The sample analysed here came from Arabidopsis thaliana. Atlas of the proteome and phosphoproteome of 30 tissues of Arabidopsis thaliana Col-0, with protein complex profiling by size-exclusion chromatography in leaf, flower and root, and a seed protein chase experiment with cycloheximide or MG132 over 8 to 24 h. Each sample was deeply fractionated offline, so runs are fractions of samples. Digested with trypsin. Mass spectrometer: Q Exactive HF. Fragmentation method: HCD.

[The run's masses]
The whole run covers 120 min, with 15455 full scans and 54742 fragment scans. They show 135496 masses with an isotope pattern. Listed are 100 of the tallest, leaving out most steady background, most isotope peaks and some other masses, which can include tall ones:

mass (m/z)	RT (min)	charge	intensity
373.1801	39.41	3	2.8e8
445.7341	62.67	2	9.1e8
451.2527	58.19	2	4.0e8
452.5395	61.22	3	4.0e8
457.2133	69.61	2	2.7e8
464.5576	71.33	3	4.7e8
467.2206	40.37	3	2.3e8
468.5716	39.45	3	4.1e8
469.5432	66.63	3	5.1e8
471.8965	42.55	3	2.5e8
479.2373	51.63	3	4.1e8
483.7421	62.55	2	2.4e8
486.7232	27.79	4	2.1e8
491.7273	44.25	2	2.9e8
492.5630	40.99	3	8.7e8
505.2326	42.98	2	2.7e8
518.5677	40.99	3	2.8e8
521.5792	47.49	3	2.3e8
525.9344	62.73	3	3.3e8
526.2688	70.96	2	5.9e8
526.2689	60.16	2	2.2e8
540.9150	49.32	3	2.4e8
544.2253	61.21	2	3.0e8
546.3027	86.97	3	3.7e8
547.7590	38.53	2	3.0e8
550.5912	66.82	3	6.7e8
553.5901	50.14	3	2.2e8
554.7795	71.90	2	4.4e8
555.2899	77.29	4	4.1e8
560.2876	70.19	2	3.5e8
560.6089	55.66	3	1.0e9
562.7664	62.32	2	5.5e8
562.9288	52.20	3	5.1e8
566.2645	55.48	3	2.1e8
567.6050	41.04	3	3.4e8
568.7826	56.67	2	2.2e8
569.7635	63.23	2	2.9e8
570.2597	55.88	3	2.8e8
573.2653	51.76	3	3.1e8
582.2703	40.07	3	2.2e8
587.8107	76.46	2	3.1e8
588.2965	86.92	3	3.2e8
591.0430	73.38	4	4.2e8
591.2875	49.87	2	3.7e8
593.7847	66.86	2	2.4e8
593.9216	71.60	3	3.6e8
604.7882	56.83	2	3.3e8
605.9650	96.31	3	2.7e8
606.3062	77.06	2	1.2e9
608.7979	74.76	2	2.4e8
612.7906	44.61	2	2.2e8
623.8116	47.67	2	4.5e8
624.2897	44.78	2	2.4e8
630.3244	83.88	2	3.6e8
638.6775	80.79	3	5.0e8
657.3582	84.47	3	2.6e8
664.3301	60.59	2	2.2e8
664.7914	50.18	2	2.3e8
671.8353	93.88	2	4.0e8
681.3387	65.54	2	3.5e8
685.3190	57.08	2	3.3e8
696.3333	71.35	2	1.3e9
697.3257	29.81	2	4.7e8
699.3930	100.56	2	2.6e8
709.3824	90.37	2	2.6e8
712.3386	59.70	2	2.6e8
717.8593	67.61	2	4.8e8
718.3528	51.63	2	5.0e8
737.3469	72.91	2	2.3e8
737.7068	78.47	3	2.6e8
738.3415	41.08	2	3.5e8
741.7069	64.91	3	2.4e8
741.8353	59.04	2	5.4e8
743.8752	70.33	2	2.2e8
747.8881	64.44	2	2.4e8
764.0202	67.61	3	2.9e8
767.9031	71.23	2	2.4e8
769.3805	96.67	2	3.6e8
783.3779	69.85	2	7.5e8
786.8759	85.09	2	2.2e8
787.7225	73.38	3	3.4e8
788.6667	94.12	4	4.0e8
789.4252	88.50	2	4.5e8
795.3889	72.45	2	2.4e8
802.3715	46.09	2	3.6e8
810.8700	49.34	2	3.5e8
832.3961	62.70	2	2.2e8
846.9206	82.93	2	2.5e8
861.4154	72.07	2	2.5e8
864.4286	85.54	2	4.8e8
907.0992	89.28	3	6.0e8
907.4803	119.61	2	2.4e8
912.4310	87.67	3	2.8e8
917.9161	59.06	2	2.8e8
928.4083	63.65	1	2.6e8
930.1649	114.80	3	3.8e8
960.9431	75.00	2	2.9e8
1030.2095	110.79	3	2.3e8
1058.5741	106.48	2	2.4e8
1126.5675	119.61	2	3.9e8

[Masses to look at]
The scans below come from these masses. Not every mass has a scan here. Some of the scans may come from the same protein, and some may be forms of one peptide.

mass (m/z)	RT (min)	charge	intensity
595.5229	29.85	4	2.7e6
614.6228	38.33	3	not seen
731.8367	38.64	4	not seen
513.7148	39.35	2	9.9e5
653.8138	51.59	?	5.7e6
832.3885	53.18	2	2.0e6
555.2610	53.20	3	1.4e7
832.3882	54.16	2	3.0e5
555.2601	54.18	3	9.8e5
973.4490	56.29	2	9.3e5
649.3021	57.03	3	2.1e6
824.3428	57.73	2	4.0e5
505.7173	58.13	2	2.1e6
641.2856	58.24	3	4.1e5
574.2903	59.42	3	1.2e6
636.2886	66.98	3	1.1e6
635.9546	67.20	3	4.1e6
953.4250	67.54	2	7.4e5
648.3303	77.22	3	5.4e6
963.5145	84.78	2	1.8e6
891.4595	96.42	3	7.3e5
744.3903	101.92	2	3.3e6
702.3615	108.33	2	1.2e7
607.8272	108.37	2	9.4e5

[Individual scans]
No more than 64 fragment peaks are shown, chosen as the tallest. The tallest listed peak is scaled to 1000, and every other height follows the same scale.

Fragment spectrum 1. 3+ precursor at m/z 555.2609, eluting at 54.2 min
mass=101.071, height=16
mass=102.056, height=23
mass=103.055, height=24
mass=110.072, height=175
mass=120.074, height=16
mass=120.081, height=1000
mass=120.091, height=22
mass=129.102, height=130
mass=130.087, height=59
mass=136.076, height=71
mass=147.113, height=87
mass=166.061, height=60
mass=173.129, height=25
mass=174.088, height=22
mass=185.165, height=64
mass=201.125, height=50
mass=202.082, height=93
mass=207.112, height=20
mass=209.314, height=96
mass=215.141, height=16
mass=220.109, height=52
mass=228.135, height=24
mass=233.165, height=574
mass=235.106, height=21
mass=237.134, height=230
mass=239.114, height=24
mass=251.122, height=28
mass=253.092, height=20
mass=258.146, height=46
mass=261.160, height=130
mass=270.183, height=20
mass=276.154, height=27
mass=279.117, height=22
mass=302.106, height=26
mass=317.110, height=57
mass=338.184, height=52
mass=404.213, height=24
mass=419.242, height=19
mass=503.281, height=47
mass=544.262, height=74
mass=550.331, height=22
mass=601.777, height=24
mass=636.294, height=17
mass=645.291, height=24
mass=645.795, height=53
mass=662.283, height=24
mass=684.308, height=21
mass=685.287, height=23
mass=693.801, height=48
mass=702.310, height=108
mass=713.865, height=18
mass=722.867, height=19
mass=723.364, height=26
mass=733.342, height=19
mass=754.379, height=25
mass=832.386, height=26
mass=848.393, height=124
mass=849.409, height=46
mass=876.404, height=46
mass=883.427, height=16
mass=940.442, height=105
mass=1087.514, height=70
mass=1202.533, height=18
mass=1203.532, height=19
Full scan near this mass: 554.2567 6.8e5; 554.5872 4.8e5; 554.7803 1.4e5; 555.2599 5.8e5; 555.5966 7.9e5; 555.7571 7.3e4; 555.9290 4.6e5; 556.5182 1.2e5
Peak assignments: 147.113 y1 +K; 276.154 y2 +E; 404.213 y3 +Q; 503.281 y4 +V; 754.379 y6 +NH; 883.427 y7 +E; 940.442 y8 +G; 1087.514 y9 +F; 544.262 y9++; 1202.533 y10 +D; 601.777 y10++; 645.291 y11++ +S; 702.310 y12++ +N; 261.160 b2 +FL; 129.102 y1-H2O; 130.087 y1-NH3; 258.146 y2-H2O; 636.294 y11-H2O++; 693.801 y12-NH3++; 233.165 a2; 832.386 p++; 174.088 internal-NS-CO; 202.082 internal-NS; 228.135 internal-LN; 237.134 internal-HV; 317.110 internal-NSD; 101.071 immonium Q; 102.056 immonium E; 110.072 immonium H; 120.081 immonium F; 1203.532 y10 iso1
Proposed peptide: FLNSDFGENHVQEK
Confidence: 0.99
From: DEUBAD domain-containing protein (AXX17_At3g39690, A0A178VGC6)

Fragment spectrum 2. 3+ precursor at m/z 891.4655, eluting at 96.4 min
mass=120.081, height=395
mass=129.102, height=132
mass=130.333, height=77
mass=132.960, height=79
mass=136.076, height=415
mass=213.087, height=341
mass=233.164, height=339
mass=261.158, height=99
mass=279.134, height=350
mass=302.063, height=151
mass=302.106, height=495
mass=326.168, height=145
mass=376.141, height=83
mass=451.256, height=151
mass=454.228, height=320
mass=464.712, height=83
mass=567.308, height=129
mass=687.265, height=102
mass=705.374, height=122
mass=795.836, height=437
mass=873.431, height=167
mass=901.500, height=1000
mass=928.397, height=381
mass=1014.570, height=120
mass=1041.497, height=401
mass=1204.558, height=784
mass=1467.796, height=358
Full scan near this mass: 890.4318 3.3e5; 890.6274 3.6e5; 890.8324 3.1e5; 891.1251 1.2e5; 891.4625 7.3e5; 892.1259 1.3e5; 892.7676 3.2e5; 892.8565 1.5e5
Peak assignments: 705.374 y7; 901.500 y9 +PV; 451.256 y9++; 1014.570 y10 +L; 1467.796 y14; 687.265 b6; 928.397 b8 +LQ; 464.712 b8++; 1041.497 b9 +L; 1204.558 b10 +Y; 129.102 y1-H2O; 213.087 internal-PD; 326.168 internal-PDI; 454.228 internal-PDIQ; 567.308 internal-PDIQL; 136.076 immonium Y
Proposed peptide: REDNGDLQLYPDIQLPVGDVTVSK at M+1
Confidence: 0.90
From: DEUBAD domain-containing protein (AXX17_At3g39690, A0A178VGC6)

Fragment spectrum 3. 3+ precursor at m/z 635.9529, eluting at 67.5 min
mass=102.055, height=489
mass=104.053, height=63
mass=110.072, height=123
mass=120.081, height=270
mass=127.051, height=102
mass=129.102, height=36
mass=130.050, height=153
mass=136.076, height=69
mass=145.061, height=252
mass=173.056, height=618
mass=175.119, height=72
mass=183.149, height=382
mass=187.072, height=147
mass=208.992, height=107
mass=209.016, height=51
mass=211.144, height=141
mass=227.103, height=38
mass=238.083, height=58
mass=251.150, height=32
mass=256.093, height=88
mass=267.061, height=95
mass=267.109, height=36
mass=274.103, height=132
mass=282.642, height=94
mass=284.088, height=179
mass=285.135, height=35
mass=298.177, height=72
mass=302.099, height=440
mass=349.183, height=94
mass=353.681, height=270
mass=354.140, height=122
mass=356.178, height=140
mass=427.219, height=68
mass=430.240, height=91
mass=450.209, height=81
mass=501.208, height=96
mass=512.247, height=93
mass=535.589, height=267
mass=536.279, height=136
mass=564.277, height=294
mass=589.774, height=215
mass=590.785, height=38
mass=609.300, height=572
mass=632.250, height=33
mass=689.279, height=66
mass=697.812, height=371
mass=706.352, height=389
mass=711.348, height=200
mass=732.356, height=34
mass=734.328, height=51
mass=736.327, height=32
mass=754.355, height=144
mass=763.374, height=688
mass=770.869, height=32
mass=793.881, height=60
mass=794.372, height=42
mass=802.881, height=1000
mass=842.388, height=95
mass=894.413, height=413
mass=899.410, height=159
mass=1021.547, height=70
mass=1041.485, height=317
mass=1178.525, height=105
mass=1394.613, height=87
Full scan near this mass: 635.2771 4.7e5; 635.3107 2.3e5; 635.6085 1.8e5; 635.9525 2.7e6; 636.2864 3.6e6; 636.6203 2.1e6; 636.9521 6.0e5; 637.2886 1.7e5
Peak assignments: 175.119 y1 +R; 349.183 y3 +SS; 512.247 y4 +Y; 609.300 y5 +P; 706.352 y6 +P; 353.681 y6++; 763.374 y7 +G; 894.413 y8 +M; 1041.485 y9 +F; 589.774 y10++ +H; 754.355 y13++ +ISE; 802.881 y14++ +P; 535.589 y14+++; 173.056 b2 +DG; 302.099 b3 +E; 1394.613 b13; 697.812 b13++; 793.881 y14-H2O++; 794.372 y14-NH3++; 284.088 b3-H2O; 145.061 a2; 274.103 a3; 183.149 internal-PI-CO; 187.072 internal-GE; 211.144 internal-PI; 227.103 internal-EP; 267.109 internal-EH; 285.135 internal-HF; 298.177 internal-PIS; 354.140 internal-SEH; 427.219 internal-EPIS; 501.208 internal-SEHF; 564.277 internal-PISEH; 711.348 internal-PISEHF; 102.055 immonium E; 104.053 immonium M; 110.072 immonium H; 120.081 immonium F; 136.076 immonium Y
Proposed peptide: DGEPISEHFMGPPYSSR
Confidence: 0.99
From: DEUBAD domain-containing protein (AXX17_At3g39690, A0A178VGC6)

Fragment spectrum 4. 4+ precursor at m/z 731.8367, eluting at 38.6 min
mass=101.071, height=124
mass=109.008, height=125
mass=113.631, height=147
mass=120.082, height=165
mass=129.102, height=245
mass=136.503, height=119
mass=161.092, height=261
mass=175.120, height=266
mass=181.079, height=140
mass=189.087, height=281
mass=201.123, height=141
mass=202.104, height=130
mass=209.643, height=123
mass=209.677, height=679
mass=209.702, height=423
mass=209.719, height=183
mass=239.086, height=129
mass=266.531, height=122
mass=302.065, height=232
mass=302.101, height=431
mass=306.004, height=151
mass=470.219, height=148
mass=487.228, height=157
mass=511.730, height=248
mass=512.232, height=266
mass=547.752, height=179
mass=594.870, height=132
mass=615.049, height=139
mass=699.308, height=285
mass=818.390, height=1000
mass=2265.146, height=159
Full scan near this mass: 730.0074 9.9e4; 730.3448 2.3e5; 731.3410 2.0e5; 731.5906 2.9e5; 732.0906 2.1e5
Peak assignments: -
Proposed peptide: no peptide assigned

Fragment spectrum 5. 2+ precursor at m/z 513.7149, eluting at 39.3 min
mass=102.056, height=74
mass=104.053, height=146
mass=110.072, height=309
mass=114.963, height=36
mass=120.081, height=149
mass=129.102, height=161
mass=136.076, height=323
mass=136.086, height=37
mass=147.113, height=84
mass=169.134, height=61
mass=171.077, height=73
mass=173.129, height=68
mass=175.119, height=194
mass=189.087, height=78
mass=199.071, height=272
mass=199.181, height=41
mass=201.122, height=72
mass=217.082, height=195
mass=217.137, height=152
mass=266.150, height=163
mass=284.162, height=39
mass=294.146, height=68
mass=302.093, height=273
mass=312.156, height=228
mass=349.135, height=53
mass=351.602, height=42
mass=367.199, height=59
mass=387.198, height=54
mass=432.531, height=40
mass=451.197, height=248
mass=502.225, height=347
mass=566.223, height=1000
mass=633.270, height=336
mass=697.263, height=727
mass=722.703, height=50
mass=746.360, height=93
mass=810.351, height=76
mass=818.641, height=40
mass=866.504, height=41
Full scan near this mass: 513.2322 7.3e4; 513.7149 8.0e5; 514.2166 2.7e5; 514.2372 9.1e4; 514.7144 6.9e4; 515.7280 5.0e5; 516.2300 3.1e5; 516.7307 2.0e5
Peak assignments: 175.119 y1 +R; 451.197 y3 +M[Oxidation]E; 566.223 y4 +D; 697.263 y5 +M; 349.135 y5++; 810.351 y6 +L; 217.082 b2 +ES; 387.198 y3-CH4SO; 502.225 y4-CH4SO; 633.270 y5-CH4SO; 199.071 b2-H2O; 312.156 b3-H2O; 102.056 a1; 189.087 a2; 173.129 internal-SL-CO; 201.122 internal-SL; 104.053 immonium M
Proposed peptide: ESLMDM[Oxidation]ER
Confidence: 0.99
From: DEUBAD domain-containing protein (AXX17_At3g39690, A0A178VGC6)

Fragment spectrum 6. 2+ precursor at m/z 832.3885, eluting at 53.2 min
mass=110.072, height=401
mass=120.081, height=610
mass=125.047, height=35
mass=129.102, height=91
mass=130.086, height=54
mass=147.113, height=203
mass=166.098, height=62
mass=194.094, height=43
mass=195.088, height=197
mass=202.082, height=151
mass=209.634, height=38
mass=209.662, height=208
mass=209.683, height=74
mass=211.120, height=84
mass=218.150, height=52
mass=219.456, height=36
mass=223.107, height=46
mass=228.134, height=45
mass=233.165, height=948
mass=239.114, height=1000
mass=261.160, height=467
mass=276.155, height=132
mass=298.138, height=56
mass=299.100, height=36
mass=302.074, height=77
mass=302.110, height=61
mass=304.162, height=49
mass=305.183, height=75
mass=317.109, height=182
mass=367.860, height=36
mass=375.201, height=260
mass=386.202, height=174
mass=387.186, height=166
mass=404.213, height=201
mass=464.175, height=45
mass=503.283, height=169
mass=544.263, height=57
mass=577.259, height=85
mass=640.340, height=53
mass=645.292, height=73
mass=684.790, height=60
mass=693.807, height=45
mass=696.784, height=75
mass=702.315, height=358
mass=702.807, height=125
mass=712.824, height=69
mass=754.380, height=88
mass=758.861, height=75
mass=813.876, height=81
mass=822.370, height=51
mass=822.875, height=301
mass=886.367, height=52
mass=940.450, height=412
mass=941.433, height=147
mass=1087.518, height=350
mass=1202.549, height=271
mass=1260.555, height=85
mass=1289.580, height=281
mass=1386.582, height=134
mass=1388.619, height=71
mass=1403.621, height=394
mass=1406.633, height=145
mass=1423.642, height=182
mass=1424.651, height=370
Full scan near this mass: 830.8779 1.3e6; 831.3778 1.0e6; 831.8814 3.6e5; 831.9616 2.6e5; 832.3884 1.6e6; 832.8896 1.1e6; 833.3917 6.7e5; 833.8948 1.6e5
Same neutral mass as scan 1, in a different charge state. The peaks in common include scan 1's y4, y6, y8, y9, y9++, y10, y11++ and y12++.
Peak assignments: 147.113 y1 +K; 276.155 y2 +E; 404.213 y3 +Q; 503.283 y4 +V; 640.340 y5 +H; 754.380 y6 +N; 940.450 y8 +GE; 1087.518 y9 +F; 544.263 y9++; 1202.549 y10 +D; 1289.580 y11 +S; 645.292 y11++; 1403.621 y12 +N; 702.315 y12++; 758.861 y13++ +L; 261.160 b2 +FL; 375.201 b3 +N; 577.259 b5 +SD; 1260.555 b11; 1388.619 b12 +Q; 129.102 y1-H2O; 130.086 y1-NH3; 386.202 y3-H2O; 387.186 y3-NH3; 1386.582 y12-NH3; 693.807 y12-NH3++; 233.165 a2; 202.082 internal-NS; 228.134 internal-LN; 299.100 internal-NSD-H2O; 317.109 internal-NSD; 464.175 internal-NSDF; 110.072 immonium H; 120.081 immonium F
Proposed peptide: FLNSDFGENHVQEK
Confidence: 0.99
From: DEUBAD domain-containing protein (AXX17_At3g39690, A0A178VGC6)

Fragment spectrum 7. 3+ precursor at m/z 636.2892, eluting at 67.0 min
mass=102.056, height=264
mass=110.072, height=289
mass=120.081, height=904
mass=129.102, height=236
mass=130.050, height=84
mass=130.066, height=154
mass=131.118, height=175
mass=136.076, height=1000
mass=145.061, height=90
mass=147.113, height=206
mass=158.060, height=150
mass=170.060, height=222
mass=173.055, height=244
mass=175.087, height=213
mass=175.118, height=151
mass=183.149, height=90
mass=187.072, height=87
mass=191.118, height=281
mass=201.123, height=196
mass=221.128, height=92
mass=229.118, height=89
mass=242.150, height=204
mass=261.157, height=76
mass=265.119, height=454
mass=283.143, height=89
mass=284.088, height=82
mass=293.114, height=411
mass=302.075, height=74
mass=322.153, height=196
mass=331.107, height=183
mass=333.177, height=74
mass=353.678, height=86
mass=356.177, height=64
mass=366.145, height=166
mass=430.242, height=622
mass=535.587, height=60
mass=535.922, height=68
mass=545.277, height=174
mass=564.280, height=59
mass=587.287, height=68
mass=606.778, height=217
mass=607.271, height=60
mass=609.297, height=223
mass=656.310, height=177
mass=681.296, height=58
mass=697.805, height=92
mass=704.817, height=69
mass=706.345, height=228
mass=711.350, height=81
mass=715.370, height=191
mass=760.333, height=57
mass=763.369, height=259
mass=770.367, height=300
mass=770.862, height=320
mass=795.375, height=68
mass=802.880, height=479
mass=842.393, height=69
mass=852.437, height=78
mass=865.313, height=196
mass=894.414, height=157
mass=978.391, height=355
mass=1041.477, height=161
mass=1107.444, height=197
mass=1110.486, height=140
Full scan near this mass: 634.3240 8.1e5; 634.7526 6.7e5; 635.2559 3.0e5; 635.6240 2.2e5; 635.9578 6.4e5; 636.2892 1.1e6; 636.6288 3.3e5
Peak assignments: 175.118 y1 +R; 609.297 y5; 706.345 y6 +P; 353.678 y6++; 763.369 y7 +G; 894.414 y8 +M; 1041.477 y9 +F; 802.880 y14++; 535.587 y14+++; 173.055 b2 +DG; 697.805 b13++; 284.088 b3-H2O; 145.061 a2; 564.280 internal-PISEH; 102.056 immonium E; 110.072 immonium H; 120.081 immonium F; 136.076 immonium Y; 535.922 y14+++ iso1
Proposed peptide: DGEPISEHFMGPPYSSR at M+1
Confidence: 0.99
From: DEUBAD domain-containing protein (AXX17_At3g39690, A0A178VGC6)

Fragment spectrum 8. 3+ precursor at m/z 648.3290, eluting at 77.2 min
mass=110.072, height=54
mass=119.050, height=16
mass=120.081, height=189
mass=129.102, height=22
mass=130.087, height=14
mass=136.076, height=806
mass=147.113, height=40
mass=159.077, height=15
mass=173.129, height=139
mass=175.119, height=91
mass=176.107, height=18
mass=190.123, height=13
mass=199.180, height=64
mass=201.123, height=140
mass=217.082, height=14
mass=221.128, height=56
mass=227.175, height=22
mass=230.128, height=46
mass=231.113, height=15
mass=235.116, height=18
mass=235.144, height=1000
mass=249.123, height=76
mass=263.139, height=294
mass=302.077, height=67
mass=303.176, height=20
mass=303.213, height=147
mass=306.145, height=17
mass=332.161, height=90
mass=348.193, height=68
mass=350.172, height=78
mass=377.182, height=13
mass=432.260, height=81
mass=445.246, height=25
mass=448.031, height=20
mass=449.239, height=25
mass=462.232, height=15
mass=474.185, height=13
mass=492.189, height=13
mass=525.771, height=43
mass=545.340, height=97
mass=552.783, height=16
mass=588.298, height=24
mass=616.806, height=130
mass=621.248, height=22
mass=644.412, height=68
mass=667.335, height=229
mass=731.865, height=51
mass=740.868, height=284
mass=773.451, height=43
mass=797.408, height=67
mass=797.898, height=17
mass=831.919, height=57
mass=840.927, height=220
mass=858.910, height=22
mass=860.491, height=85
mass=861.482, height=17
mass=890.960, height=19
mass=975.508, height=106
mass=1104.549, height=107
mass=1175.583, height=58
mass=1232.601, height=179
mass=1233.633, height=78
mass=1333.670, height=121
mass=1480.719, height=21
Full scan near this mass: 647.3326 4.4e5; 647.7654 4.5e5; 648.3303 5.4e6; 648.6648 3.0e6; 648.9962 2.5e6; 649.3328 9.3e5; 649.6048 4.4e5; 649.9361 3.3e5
Peak assignments: 175.119 y1 +R; 303.213 y2 +K; 432.260 y3 +E; 545.340 y4 +I; 644.412 y5 +V; 773.451 y6 +E; 860.491 y7 +S; 975.508 y8 +D; 1104.549 y9 +E; 552.783 y9++; 1175.583 y10 +A; 588.298 y10++; 1232.601 y11 +G; 616.806 y11++; 1333.670 y12 +T; 667.335 y12++; 1480.719 y13 +F; 740.868 y13++; 797.408 y14++ +L; 840.927 y15++ +S; 263.139 b2 +YV; 350.172 b3 +S; 731.865 y13-H2O++; 831.919 y15-H2O++; 332.161 b3-H2O; 445.246 b4-H2O; 235.144 a2; 159.077 internal-TG; 173.129 internal-SL-CO; 201.123 internal-SL; 217.082 internal-SE; 221.128 internal-FT-CO; 231.113 internal-FT-H2O; 249.123 internal-FT; 306.145 internal-FTG; 348.193 internal-SLF; 377.182 internal-FTGA; 449.239 internal-SLFT; 120.081 immonium F; 136.076 immonium Y
Proposed peptide: YVSLFTGAEDSEVIEKR
Confidence: 0.99
From: rRNA-processing protein EFG1 (AN1_LOCUS24569, A0A654G866)

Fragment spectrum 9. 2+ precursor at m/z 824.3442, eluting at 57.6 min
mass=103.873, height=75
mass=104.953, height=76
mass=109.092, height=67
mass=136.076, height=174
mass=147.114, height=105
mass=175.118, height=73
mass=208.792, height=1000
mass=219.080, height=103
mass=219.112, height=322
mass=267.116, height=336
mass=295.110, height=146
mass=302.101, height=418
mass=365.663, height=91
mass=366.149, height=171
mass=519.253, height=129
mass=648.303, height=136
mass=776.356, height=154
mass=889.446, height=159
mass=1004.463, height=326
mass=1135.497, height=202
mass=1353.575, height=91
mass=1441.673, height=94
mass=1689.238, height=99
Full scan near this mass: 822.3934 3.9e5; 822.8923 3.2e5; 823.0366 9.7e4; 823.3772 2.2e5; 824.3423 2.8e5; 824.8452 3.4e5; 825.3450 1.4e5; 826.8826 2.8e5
Peak assignments: 175.118 y1 +R; 519.253 y4 +TNE; 648.303 y5 +E; 776.356 y6 +Q; 889.446 y7 +L; 1004.463 y8 +D; 1135.497 y9 +M; 1353.575 y11 +AM[Oxidation]; 295.110 b2 +YM; 366.149 b3 +A; 267.116 a2; 219.080 internal-AM[Oxidation]; 136.076 immonium Y
Proposed peptide: YMAM[Oxidation]MDLQETNER
Confidence: 0.90
Alternative assignments: YMAMM[Oxidation]DLQETNER (0.10)
These differ only in where the modification sits.
From: NADP-dependent malic enzyme 4, chloroplastic (NADP-ME4, Q9CA83)

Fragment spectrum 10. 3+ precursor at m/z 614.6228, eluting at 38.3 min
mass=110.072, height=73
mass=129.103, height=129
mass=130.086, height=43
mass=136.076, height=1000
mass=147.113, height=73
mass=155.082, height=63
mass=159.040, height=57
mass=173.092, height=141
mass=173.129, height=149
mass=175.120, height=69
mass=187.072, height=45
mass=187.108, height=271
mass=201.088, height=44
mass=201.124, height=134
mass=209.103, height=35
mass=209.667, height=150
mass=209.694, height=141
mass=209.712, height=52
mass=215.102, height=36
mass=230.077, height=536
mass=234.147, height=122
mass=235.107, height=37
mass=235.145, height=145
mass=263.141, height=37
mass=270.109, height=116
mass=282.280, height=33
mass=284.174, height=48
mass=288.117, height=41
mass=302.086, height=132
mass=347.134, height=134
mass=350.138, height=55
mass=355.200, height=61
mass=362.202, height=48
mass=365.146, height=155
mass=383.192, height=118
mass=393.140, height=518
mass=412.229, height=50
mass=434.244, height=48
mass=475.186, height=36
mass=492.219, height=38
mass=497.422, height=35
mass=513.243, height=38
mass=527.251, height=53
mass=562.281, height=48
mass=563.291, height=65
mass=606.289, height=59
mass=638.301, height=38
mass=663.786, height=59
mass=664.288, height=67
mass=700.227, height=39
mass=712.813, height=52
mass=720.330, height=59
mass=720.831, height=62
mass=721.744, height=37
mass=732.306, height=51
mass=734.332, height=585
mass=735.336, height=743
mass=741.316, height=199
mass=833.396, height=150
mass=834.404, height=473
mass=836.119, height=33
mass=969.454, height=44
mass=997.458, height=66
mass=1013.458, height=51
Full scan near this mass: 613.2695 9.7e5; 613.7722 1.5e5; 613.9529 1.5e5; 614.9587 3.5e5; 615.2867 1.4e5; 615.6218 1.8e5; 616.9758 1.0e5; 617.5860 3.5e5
Peak assignments: 147.113 y1 +K; 284.174 y2 +H; 412.229 y4 +GA; 527.251 y5 +D; 513.243 y9++; 663.786 y12++ +DGE; 720.330 y13++ +L; 201.088 b2 +EA; 288.117 b3 +S; 129.103 y1-H2O; 130.086 y1-NH3; 638.301 y6-NH3; 270.109 b3-H2O; 383.192 b4-H2O; 173.092 a2; 110.072 immonium H; 664.288 y12++ iso1; 720.831 y13++ iso1
Proposed peptide: EASLLDGENQQQDGAHK at M+2
Confidence: 0.90
From: SWI/SNF complex subunit SWI3C (SWI3C, Q9XI07)

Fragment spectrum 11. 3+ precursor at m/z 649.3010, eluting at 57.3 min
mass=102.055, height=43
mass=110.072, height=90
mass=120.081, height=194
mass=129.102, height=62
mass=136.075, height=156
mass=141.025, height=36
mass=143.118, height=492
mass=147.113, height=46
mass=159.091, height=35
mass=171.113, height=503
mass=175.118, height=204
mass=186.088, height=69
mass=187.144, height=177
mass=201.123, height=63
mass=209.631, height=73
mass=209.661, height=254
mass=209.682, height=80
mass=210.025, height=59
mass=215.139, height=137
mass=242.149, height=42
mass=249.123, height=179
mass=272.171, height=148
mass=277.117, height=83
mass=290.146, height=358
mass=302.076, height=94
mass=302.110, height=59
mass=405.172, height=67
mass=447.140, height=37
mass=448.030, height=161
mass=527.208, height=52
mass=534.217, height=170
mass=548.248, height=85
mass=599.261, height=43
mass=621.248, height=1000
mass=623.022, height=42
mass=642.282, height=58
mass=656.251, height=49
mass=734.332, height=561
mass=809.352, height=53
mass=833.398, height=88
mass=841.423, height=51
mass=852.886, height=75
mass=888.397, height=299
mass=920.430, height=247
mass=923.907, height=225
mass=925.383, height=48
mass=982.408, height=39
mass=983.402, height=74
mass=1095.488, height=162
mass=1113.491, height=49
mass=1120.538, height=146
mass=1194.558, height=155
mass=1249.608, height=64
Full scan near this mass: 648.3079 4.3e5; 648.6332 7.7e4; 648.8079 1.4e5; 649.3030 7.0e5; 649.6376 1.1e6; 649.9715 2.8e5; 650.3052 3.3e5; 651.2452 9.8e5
Peak assignments: 175.118 y1 +R; 290.146 y2 +D; 405.172 y3 +D; 534.217 y4 +E; 621.248 y5 +S; 734.332 y6 +L; 833.398 y7 +V; 920.430 y8 +S; 1120.538 y10 +SL; 1249.608 y11 +E; 809.352 y14++ +C[Carbamidomethyl]AH; 852.886 y15++ +S; 888.397 y16++ +A; 923.907 y17++ +A; 171.113 b2 +VA; 242.149 b3 +A; 1113.491 b11; 1095.488 b11-H2O; 548.248 b11-H2O++; 1194.558 b12-H2O; 143.118 a2; 201.123 internal-SL; 102.055 immonium E; 110.072 immonium H
Proposed peptide: VAASC[Carbamidomethyl]AHESLSVLSEDDR
Confidence: 0.99
From: SWI/SNF complex subunit SWI3C (SWI3C, Q9XI07)

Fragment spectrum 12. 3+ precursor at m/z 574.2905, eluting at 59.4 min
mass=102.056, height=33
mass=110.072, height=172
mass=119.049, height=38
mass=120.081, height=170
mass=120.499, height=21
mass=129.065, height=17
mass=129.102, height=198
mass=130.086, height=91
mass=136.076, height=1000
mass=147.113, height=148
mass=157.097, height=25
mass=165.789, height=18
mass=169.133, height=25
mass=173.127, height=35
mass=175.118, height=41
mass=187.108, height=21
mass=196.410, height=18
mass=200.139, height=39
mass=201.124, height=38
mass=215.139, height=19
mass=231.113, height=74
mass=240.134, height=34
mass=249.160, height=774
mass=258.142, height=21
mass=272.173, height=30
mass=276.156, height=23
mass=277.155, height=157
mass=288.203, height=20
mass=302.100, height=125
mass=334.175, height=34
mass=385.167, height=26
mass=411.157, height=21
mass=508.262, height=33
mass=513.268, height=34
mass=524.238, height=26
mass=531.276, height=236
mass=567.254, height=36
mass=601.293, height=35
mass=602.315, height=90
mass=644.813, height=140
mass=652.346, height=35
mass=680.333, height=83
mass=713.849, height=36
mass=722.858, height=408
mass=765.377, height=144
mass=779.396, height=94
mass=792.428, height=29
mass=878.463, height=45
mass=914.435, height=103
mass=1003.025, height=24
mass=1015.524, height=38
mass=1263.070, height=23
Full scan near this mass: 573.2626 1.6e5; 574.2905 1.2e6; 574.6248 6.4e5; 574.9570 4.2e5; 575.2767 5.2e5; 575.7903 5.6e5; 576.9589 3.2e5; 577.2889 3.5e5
Peak assignments: 147.113 y1 +K; 276.156 y2 +E; 531.276 y5 +PGT; 602.315 y6 +A; 765.377 y7 +Y; 878.463 y8 +I; 1015.524 y9 +H; 508.262 y9++; 601.293 y11++ +GE; 644.813 y12++ +S; 722.858 y14++ +GV; 779.396 y15++ +L; 277.155 b2 +YL; 334.175 b3 +G; 129.102 y1-H2O; 130.086 y1-NH3; 258.142 y2-H2O; 513.268 y5-H2O; 713.849 y14-H2O++; 249.160 a2; 157.097 internal-GV; 187.108 internal-VS; 102.056 immonium E; 110.072 immonium H; 136.076 immonium Y
Proposed peptide: YLGVSGEHIYAPGTEK
Confidence: 0.99
From: DEUBAD domain-containing protein (AXX17_At3g39690, A0A178VGC6)

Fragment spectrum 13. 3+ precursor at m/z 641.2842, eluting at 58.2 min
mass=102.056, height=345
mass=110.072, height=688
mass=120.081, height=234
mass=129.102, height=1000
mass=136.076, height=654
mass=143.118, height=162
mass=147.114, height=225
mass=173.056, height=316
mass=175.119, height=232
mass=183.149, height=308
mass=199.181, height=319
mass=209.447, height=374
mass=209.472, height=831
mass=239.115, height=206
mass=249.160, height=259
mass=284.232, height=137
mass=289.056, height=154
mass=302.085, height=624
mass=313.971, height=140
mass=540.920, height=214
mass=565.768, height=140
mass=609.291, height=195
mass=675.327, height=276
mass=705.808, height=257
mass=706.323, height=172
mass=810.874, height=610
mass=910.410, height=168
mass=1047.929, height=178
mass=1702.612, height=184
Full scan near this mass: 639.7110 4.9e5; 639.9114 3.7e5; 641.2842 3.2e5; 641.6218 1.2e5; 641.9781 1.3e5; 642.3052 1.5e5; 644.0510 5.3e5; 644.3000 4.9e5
Compared with scan 3, this peptide measures about 15.99 Da heavier. Recurring here: that scan's b2, y1 and y5. Moved by the same mass, divided by the ion's charge: that scan's b13++ to 705.808, y8 to 910.410, y14++ to 810.874, y14+++ to 540.920.
Peak assignments: 175.119 y1 +R; 609.291 y5; 910.410 y8 +M[Oxidation]GP; 810.874 y14++; 540.920 y14+++; 173.056 b2 +DG; 705.808 b13++; 102.056 immonium E; 110.072 immonium H; 120.081 immonium F; 136.076 immonium Y
Proposed peptide: DGEPISEHFM[Oxidation]GPPYSSR
Confidence: 0.90
From: DEUBAD domain-containing protein (AXX17_At3g39690, A0A178VGC6)

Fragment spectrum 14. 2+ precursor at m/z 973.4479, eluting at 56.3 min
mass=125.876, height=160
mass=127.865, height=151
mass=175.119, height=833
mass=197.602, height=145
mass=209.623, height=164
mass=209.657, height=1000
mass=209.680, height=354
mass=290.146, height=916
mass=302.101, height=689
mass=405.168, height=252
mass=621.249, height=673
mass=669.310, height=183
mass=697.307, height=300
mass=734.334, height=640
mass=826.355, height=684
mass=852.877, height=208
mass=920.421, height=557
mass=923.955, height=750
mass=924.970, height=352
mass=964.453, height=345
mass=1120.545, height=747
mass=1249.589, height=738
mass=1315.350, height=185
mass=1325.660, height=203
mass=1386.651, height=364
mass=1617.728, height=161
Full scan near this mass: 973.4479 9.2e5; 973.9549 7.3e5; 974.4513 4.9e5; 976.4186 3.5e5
Same neutral mass as scan 11, at another charge. Recurring here: that scan's y2, y3, y5, y6, y8, y10, y11 and y15++.
Peak assignments: 175.119 y1 +R; 290.146 y2 +D; 405.168 y3 +D; 621.249 y5 +SE; 734.334 y6 +L; 920.421 y8 +SV; 1120.545 y10 +SL; 1249.589 y11 +E; 1386.651 y12 +H; 1617.728 y14 +C[Carbamidomethyl]A; 852.877 y15++ +S; 697.307 b7; 826.355 b8 +E; 1325.660 b13; 669.310 a7; 964.453 p-H2O++
Proposed peptide: VAASC[Carbamidomethyl]AHESLSVLSEDDR
Confidence: 0.99
From: SWI/SNF complex subunit SWI3C (SWI3C, Q9XI07)

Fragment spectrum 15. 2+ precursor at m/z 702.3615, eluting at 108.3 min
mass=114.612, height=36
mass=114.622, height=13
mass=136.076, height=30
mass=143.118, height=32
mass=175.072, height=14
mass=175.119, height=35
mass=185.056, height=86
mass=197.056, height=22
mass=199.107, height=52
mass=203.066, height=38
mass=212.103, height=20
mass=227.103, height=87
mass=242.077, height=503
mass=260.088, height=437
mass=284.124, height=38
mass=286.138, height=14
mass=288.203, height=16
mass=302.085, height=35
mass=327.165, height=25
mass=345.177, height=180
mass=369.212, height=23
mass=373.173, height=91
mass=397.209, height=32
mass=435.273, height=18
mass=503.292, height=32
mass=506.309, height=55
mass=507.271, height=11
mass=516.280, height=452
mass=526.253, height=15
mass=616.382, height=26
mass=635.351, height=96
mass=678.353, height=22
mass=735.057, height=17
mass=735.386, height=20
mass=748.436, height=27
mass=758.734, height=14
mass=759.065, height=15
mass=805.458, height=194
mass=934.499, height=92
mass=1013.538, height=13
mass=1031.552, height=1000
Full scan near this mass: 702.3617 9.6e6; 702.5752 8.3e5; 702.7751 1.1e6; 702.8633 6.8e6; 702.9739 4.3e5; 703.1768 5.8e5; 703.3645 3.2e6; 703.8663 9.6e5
Peak assignments: 175.119 y1 +R; 288.203 y2 +L; 435.273 y3 +F; 506.309 y4 +A; 635.351 y5 +E; 748.436 y6 +I; 805.458 y7 +G; 934.499 y8 +E; 1031.552 y9 +P; 516.280 y9++; 203.066 b2 +DS; 260.088 b3 +G; 373.173 b4 +L; 1013.538 y9-H2O; 507.271 y9-H2O++; 185.056 b2-H2O; 242.077 b3-H2O; 175.072 a2; 345.177 a4; 199.107 internal-PE-CO; 227.103 internal-PE; 284.124 internal-PEG; 397.209 internal-GLPE; 526.253 internal-PEGIE
Proposed peptide: DSGLPEGIEAFLR
Confidence: 0.99
From: Sec1 family domain-containing protein MIP3 (MIP3, F4IP69)

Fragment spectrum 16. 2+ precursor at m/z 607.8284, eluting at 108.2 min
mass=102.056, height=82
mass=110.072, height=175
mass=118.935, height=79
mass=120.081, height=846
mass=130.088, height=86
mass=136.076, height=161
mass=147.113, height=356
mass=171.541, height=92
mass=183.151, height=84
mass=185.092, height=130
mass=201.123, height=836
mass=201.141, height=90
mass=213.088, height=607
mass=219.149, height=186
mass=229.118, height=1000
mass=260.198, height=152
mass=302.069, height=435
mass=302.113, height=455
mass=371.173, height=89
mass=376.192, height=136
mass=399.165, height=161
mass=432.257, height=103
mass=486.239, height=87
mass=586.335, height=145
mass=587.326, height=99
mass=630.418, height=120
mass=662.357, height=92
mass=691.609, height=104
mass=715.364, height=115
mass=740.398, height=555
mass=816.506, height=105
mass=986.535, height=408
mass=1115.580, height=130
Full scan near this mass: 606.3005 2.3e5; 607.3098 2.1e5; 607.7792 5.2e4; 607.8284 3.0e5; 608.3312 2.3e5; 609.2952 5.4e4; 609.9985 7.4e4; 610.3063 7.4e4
Peak assignments: 147.113 y1 +K; 260.198 y2 +L; 740.398 y6; 986.535 y8 +FV; 1115.580 y9 +E; 229.118 b2 +VE; 376.192 b3 +F; 130.088 y1-NH3; 201.123 a2; 102.056 immonium E; 120.081 immonium F
Proposed peptide: VEFVGFEFLK
Confidence: 0.99
From: T22H22.11 protein (At1g54680, Q9ZVM3)

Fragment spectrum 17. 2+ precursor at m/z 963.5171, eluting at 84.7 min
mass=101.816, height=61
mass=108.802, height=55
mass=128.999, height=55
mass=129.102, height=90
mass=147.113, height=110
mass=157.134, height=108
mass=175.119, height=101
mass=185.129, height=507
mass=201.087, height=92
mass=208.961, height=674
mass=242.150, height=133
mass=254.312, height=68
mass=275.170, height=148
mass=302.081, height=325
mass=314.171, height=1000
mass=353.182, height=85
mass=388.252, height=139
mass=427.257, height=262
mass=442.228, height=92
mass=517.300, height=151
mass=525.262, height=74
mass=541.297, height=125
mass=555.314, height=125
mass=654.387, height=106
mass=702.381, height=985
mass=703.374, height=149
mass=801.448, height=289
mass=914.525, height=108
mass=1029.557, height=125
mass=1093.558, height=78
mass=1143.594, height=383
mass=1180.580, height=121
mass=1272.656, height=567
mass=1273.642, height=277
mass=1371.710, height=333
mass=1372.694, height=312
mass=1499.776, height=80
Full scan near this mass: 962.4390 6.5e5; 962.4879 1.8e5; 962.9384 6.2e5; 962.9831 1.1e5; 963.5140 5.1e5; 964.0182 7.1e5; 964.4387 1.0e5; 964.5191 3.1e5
Peak assignments: 147.113 y1 +K; 275.170 y2 +Q; 388.252 y3 +L; 517.300 y4 +E; 702.381 y6 +GQ; 801.448 y7 +V; 914.525 y8 +L; 1029.557 y9 +D; 1143.594 y10 +N; 1272.656 y11 +E; 1371.710 y12 +V; 1499.776 y13 +Q; 185.129 b2 +IA; 314.171 b3 +E; 427.257 b4 +L; 555.314 b5 +Q; 654.387 b6 +V; 129.102 y1-H2O; 157.134 a2; 201.087 internal-AE; 242.150 internal-LQ; 442.228 internal-AELQ
Proposed peptide: IAELQVENDLVGQELQK
Confidence: 0.99
From: Mediator of RNA polymerase II transcription subunit 21 (MED21, C0LU16)

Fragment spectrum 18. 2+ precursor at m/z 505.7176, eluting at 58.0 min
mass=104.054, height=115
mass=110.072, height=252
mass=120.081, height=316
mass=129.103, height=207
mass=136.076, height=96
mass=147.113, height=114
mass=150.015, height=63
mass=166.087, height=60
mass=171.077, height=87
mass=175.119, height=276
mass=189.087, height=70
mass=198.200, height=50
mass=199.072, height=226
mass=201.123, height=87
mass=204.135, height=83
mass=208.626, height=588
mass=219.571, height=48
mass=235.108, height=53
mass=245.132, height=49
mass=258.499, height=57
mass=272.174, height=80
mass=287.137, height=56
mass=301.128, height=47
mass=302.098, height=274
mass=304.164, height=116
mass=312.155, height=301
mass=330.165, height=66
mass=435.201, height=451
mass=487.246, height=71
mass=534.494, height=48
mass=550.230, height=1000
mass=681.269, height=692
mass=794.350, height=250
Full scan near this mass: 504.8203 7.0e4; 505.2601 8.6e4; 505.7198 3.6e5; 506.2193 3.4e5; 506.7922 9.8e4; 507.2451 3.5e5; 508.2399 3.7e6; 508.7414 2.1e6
Relative to scan 5, the neutral mass is about 15.99 Da lighter. Recurring here: scan 5's y1. Shifted by that mass: that scan's y3 to 435.201, y4 to 550.230, y5 to 681.269, y6 to 794.350.
Peak assignments: 175.119 y1 +R; 304.164 y2 +E; 435.201 y3 +M; 550.230 y4 +D; 681.269 y5 +M; 794.350 y6 +L; 330.165 b3 +ESL; 287.137 y2-NH3; 199.072 b2-H2O; 312.155 b3-H2O; 189.087 a2; 201.123 internal-SL; 245.132 internal-LM; 104.054 immonium M
Proposed peptide: ESLMDMER
Confidence: 0.99
From: DEUBAD domain-containing protein (AXX17_At3g39690, A0A178VGC6)

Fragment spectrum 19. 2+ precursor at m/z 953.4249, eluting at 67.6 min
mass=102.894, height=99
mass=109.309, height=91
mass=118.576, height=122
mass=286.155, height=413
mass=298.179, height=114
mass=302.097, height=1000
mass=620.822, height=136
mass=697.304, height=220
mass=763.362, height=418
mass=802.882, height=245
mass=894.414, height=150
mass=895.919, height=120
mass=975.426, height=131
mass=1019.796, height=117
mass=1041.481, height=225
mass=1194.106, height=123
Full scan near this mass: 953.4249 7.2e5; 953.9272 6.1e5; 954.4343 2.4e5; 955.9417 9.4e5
Same neutral mass as scan 3, at another charge and at about the same time. Shared peaks include scan 3's b3, y7, y8, y9 and y14++.
Peak assignments: 763.362 y7; 894.414 y8 +M; 1041.481 y9 +F; 802.882 y14++; 895.919 y16++ +GE; 302.097 b3 +DGE
Proposed peptide: DGEPISEHFMGPPYSSR
Confidence: 0.90
From: DEUBAD domain-containing protein (AXX17_At3g39690, A0A178VGC6)

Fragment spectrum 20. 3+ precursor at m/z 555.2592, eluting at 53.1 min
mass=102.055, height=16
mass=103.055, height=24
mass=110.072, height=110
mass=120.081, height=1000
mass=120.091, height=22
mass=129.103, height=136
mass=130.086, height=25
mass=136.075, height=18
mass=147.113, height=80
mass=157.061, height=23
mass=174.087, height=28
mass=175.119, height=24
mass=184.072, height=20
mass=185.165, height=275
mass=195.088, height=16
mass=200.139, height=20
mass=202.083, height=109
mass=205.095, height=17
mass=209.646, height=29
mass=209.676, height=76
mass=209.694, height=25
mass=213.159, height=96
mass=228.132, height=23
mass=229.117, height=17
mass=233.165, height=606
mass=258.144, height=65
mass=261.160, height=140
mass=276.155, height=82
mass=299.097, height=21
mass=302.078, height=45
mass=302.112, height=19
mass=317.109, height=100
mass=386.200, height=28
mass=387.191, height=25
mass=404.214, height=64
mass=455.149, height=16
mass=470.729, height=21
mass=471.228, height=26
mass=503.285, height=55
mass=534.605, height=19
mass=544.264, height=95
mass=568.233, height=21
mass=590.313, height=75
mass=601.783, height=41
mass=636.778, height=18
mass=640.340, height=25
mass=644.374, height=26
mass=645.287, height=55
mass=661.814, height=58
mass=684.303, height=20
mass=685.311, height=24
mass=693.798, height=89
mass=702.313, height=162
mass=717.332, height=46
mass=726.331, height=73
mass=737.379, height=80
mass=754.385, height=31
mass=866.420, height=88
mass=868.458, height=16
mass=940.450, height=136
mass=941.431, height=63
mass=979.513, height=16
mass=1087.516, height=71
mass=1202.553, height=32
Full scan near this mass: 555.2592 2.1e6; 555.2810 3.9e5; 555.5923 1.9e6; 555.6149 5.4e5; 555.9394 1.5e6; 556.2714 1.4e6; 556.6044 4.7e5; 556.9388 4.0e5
The same precursor as scan 1. Shared peaks include that scan's y6, y8, y9, y9++, y10, y10++, y11++ and y12++.
Peak assignments: 147.113 y1 +K; 276.155 y2 +E; 404.214 y3 +Q; 503.285 y4 +V; 640.340 y5 +H; 754.385 y6 +N; 940.450 y8 +GE; 470.729 y8++; 1087.516 y9 +F; 544.264 y9++; 1202.553 y10 +D; 601.783 y10++; 645.287 y11++ +S; 702.313 y12++ +N; 261.160 b2 +FL; 129.103 y1-H2O; 130.086 y1-NH3; 258.144 y2-H2O; 386.200 y3-H2O; 387.191 y3-NH3; 636.778 y11-NH3++; 693.798 y12-NH3++; 233.165 a2; 174.087 internal-NS-CO; 184.072 internal-NS-H2O; 200.139 internal-LN-CO; 202.083 internal-NS; 228.132 internal-LN; 299.097 internal-NSD-H2O; 317.109 internal-NSD; 102.055 immonium E; 110.072 immonium H; 120.081 immonium F
Proposed peptide: FLNSDFGENHVQEK
Confidence: 0.99
From: DEUBAD domain-containing protein (AXX17_At3g39690, A0A178VGC6)
Likely also present: VLEGGDNIEFGEKEK, 3+, precursor 555.28. Ions: 213.159 b2; 590.313 y5; 685.311 b7; 737.379 y6; 866.420 y7; 979.513 y8

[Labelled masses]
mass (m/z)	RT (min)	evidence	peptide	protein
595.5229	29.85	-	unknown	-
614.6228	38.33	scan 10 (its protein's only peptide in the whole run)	EASLLDGENQQQDGAHK at M+2	SWI3C (rests on one peptide)
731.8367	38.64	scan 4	unknown	-
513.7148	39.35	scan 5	ESLMDM[Oxidation]ER	DEUBAD domain-containing protein (A0A178VGC6)
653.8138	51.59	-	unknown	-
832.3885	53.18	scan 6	FLNSDFGENHVQEK	DEUBAD domain-containing protein (A0A178VGC6)
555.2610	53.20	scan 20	FLNSDFGENHVQEK	DEUBAD domain-containing protein (A0A178VGC6)
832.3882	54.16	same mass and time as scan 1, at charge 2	FLNSDFGENHVQEK	DEUBAD domain-containing protein (A0A178VGC6)
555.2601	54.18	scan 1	FLNSDFGENHVQEK	DEUBAD domain-containing protein (A0A178VGC6)
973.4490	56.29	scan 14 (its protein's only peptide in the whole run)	VAASC[Carbamidomethyl]AHESLSVLSEDDR	SWI3C (rests on one peptide)
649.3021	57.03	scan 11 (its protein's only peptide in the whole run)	VAASC[Carbamidomethyl]AHESLSVLSEDDR	SWI3C (rests on one peptide)
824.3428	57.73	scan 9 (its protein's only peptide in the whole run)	YMAM[Oxidation]MDLQETNER (site uncertain)	NADP-ME4 (rests on one peptide)
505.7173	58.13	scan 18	ESLMDMER	DEUBAD domain-containing protein (A0A178VGC6)
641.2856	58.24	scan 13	DGEPISEHFM[Oxidation]GPPYSSR	DEUBAD domain-containing protein (A0A178VGC6)
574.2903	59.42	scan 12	YLGVSGEHIYAPGTEK	DEUBAD domain-containing protein (A0A178VGC6)
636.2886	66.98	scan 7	DGEPISEHFMGPPYSSR at M+1	DEUBAD domain-containing protein (A0A178VGC6)
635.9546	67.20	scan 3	DGEPISEHFMGPPYSSR	DEUBAD domain-containing protein (A0A178VGC6)
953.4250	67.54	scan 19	DGEPISEHFMGPPYSSR	DEUBAD domain-containing protein (A0A178VGC6)
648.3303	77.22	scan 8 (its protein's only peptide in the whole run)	YVSLFTGAEDSEVIEKR	rRNA-processing protein EFG1 (A0A654G866) (rests on one peptide)
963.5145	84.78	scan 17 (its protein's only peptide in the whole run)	IAELQVENDLVGQELQK	MED21 (rests on one peptide)
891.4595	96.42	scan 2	REDNGDLQLYPDIQLPVGDVTVSK at M+1	DEUBAD domain-containing protein (A0A178VGC6)
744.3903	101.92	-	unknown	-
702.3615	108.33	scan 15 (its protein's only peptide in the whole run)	DSGLPEGIEAFLR	MIP3 (rests on one peptide)
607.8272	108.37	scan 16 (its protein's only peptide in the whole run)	VEFVGFEFLK	T22H22.11 protein (Q9ZVM3) (rests on one peptide)

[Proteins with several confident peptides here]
- Scans 1, 2, 3, 5, 6, 7, 12, 13, 18, 19 and 20: 5 peptides of DEUBAD domain-containing protein (AXX17_At3g39690, A0A178VGC6). These scans cover residues 369-385, 478-491, 587-602 and 738-769 of its 1299 residues.
- Scans 10, 11 and 14: 2 peptides of SWI/SNF complex subunit SWI3C (SWI3C, Q9XI07). These scans cover residues 518-535 and 545-561 of its 807 residues.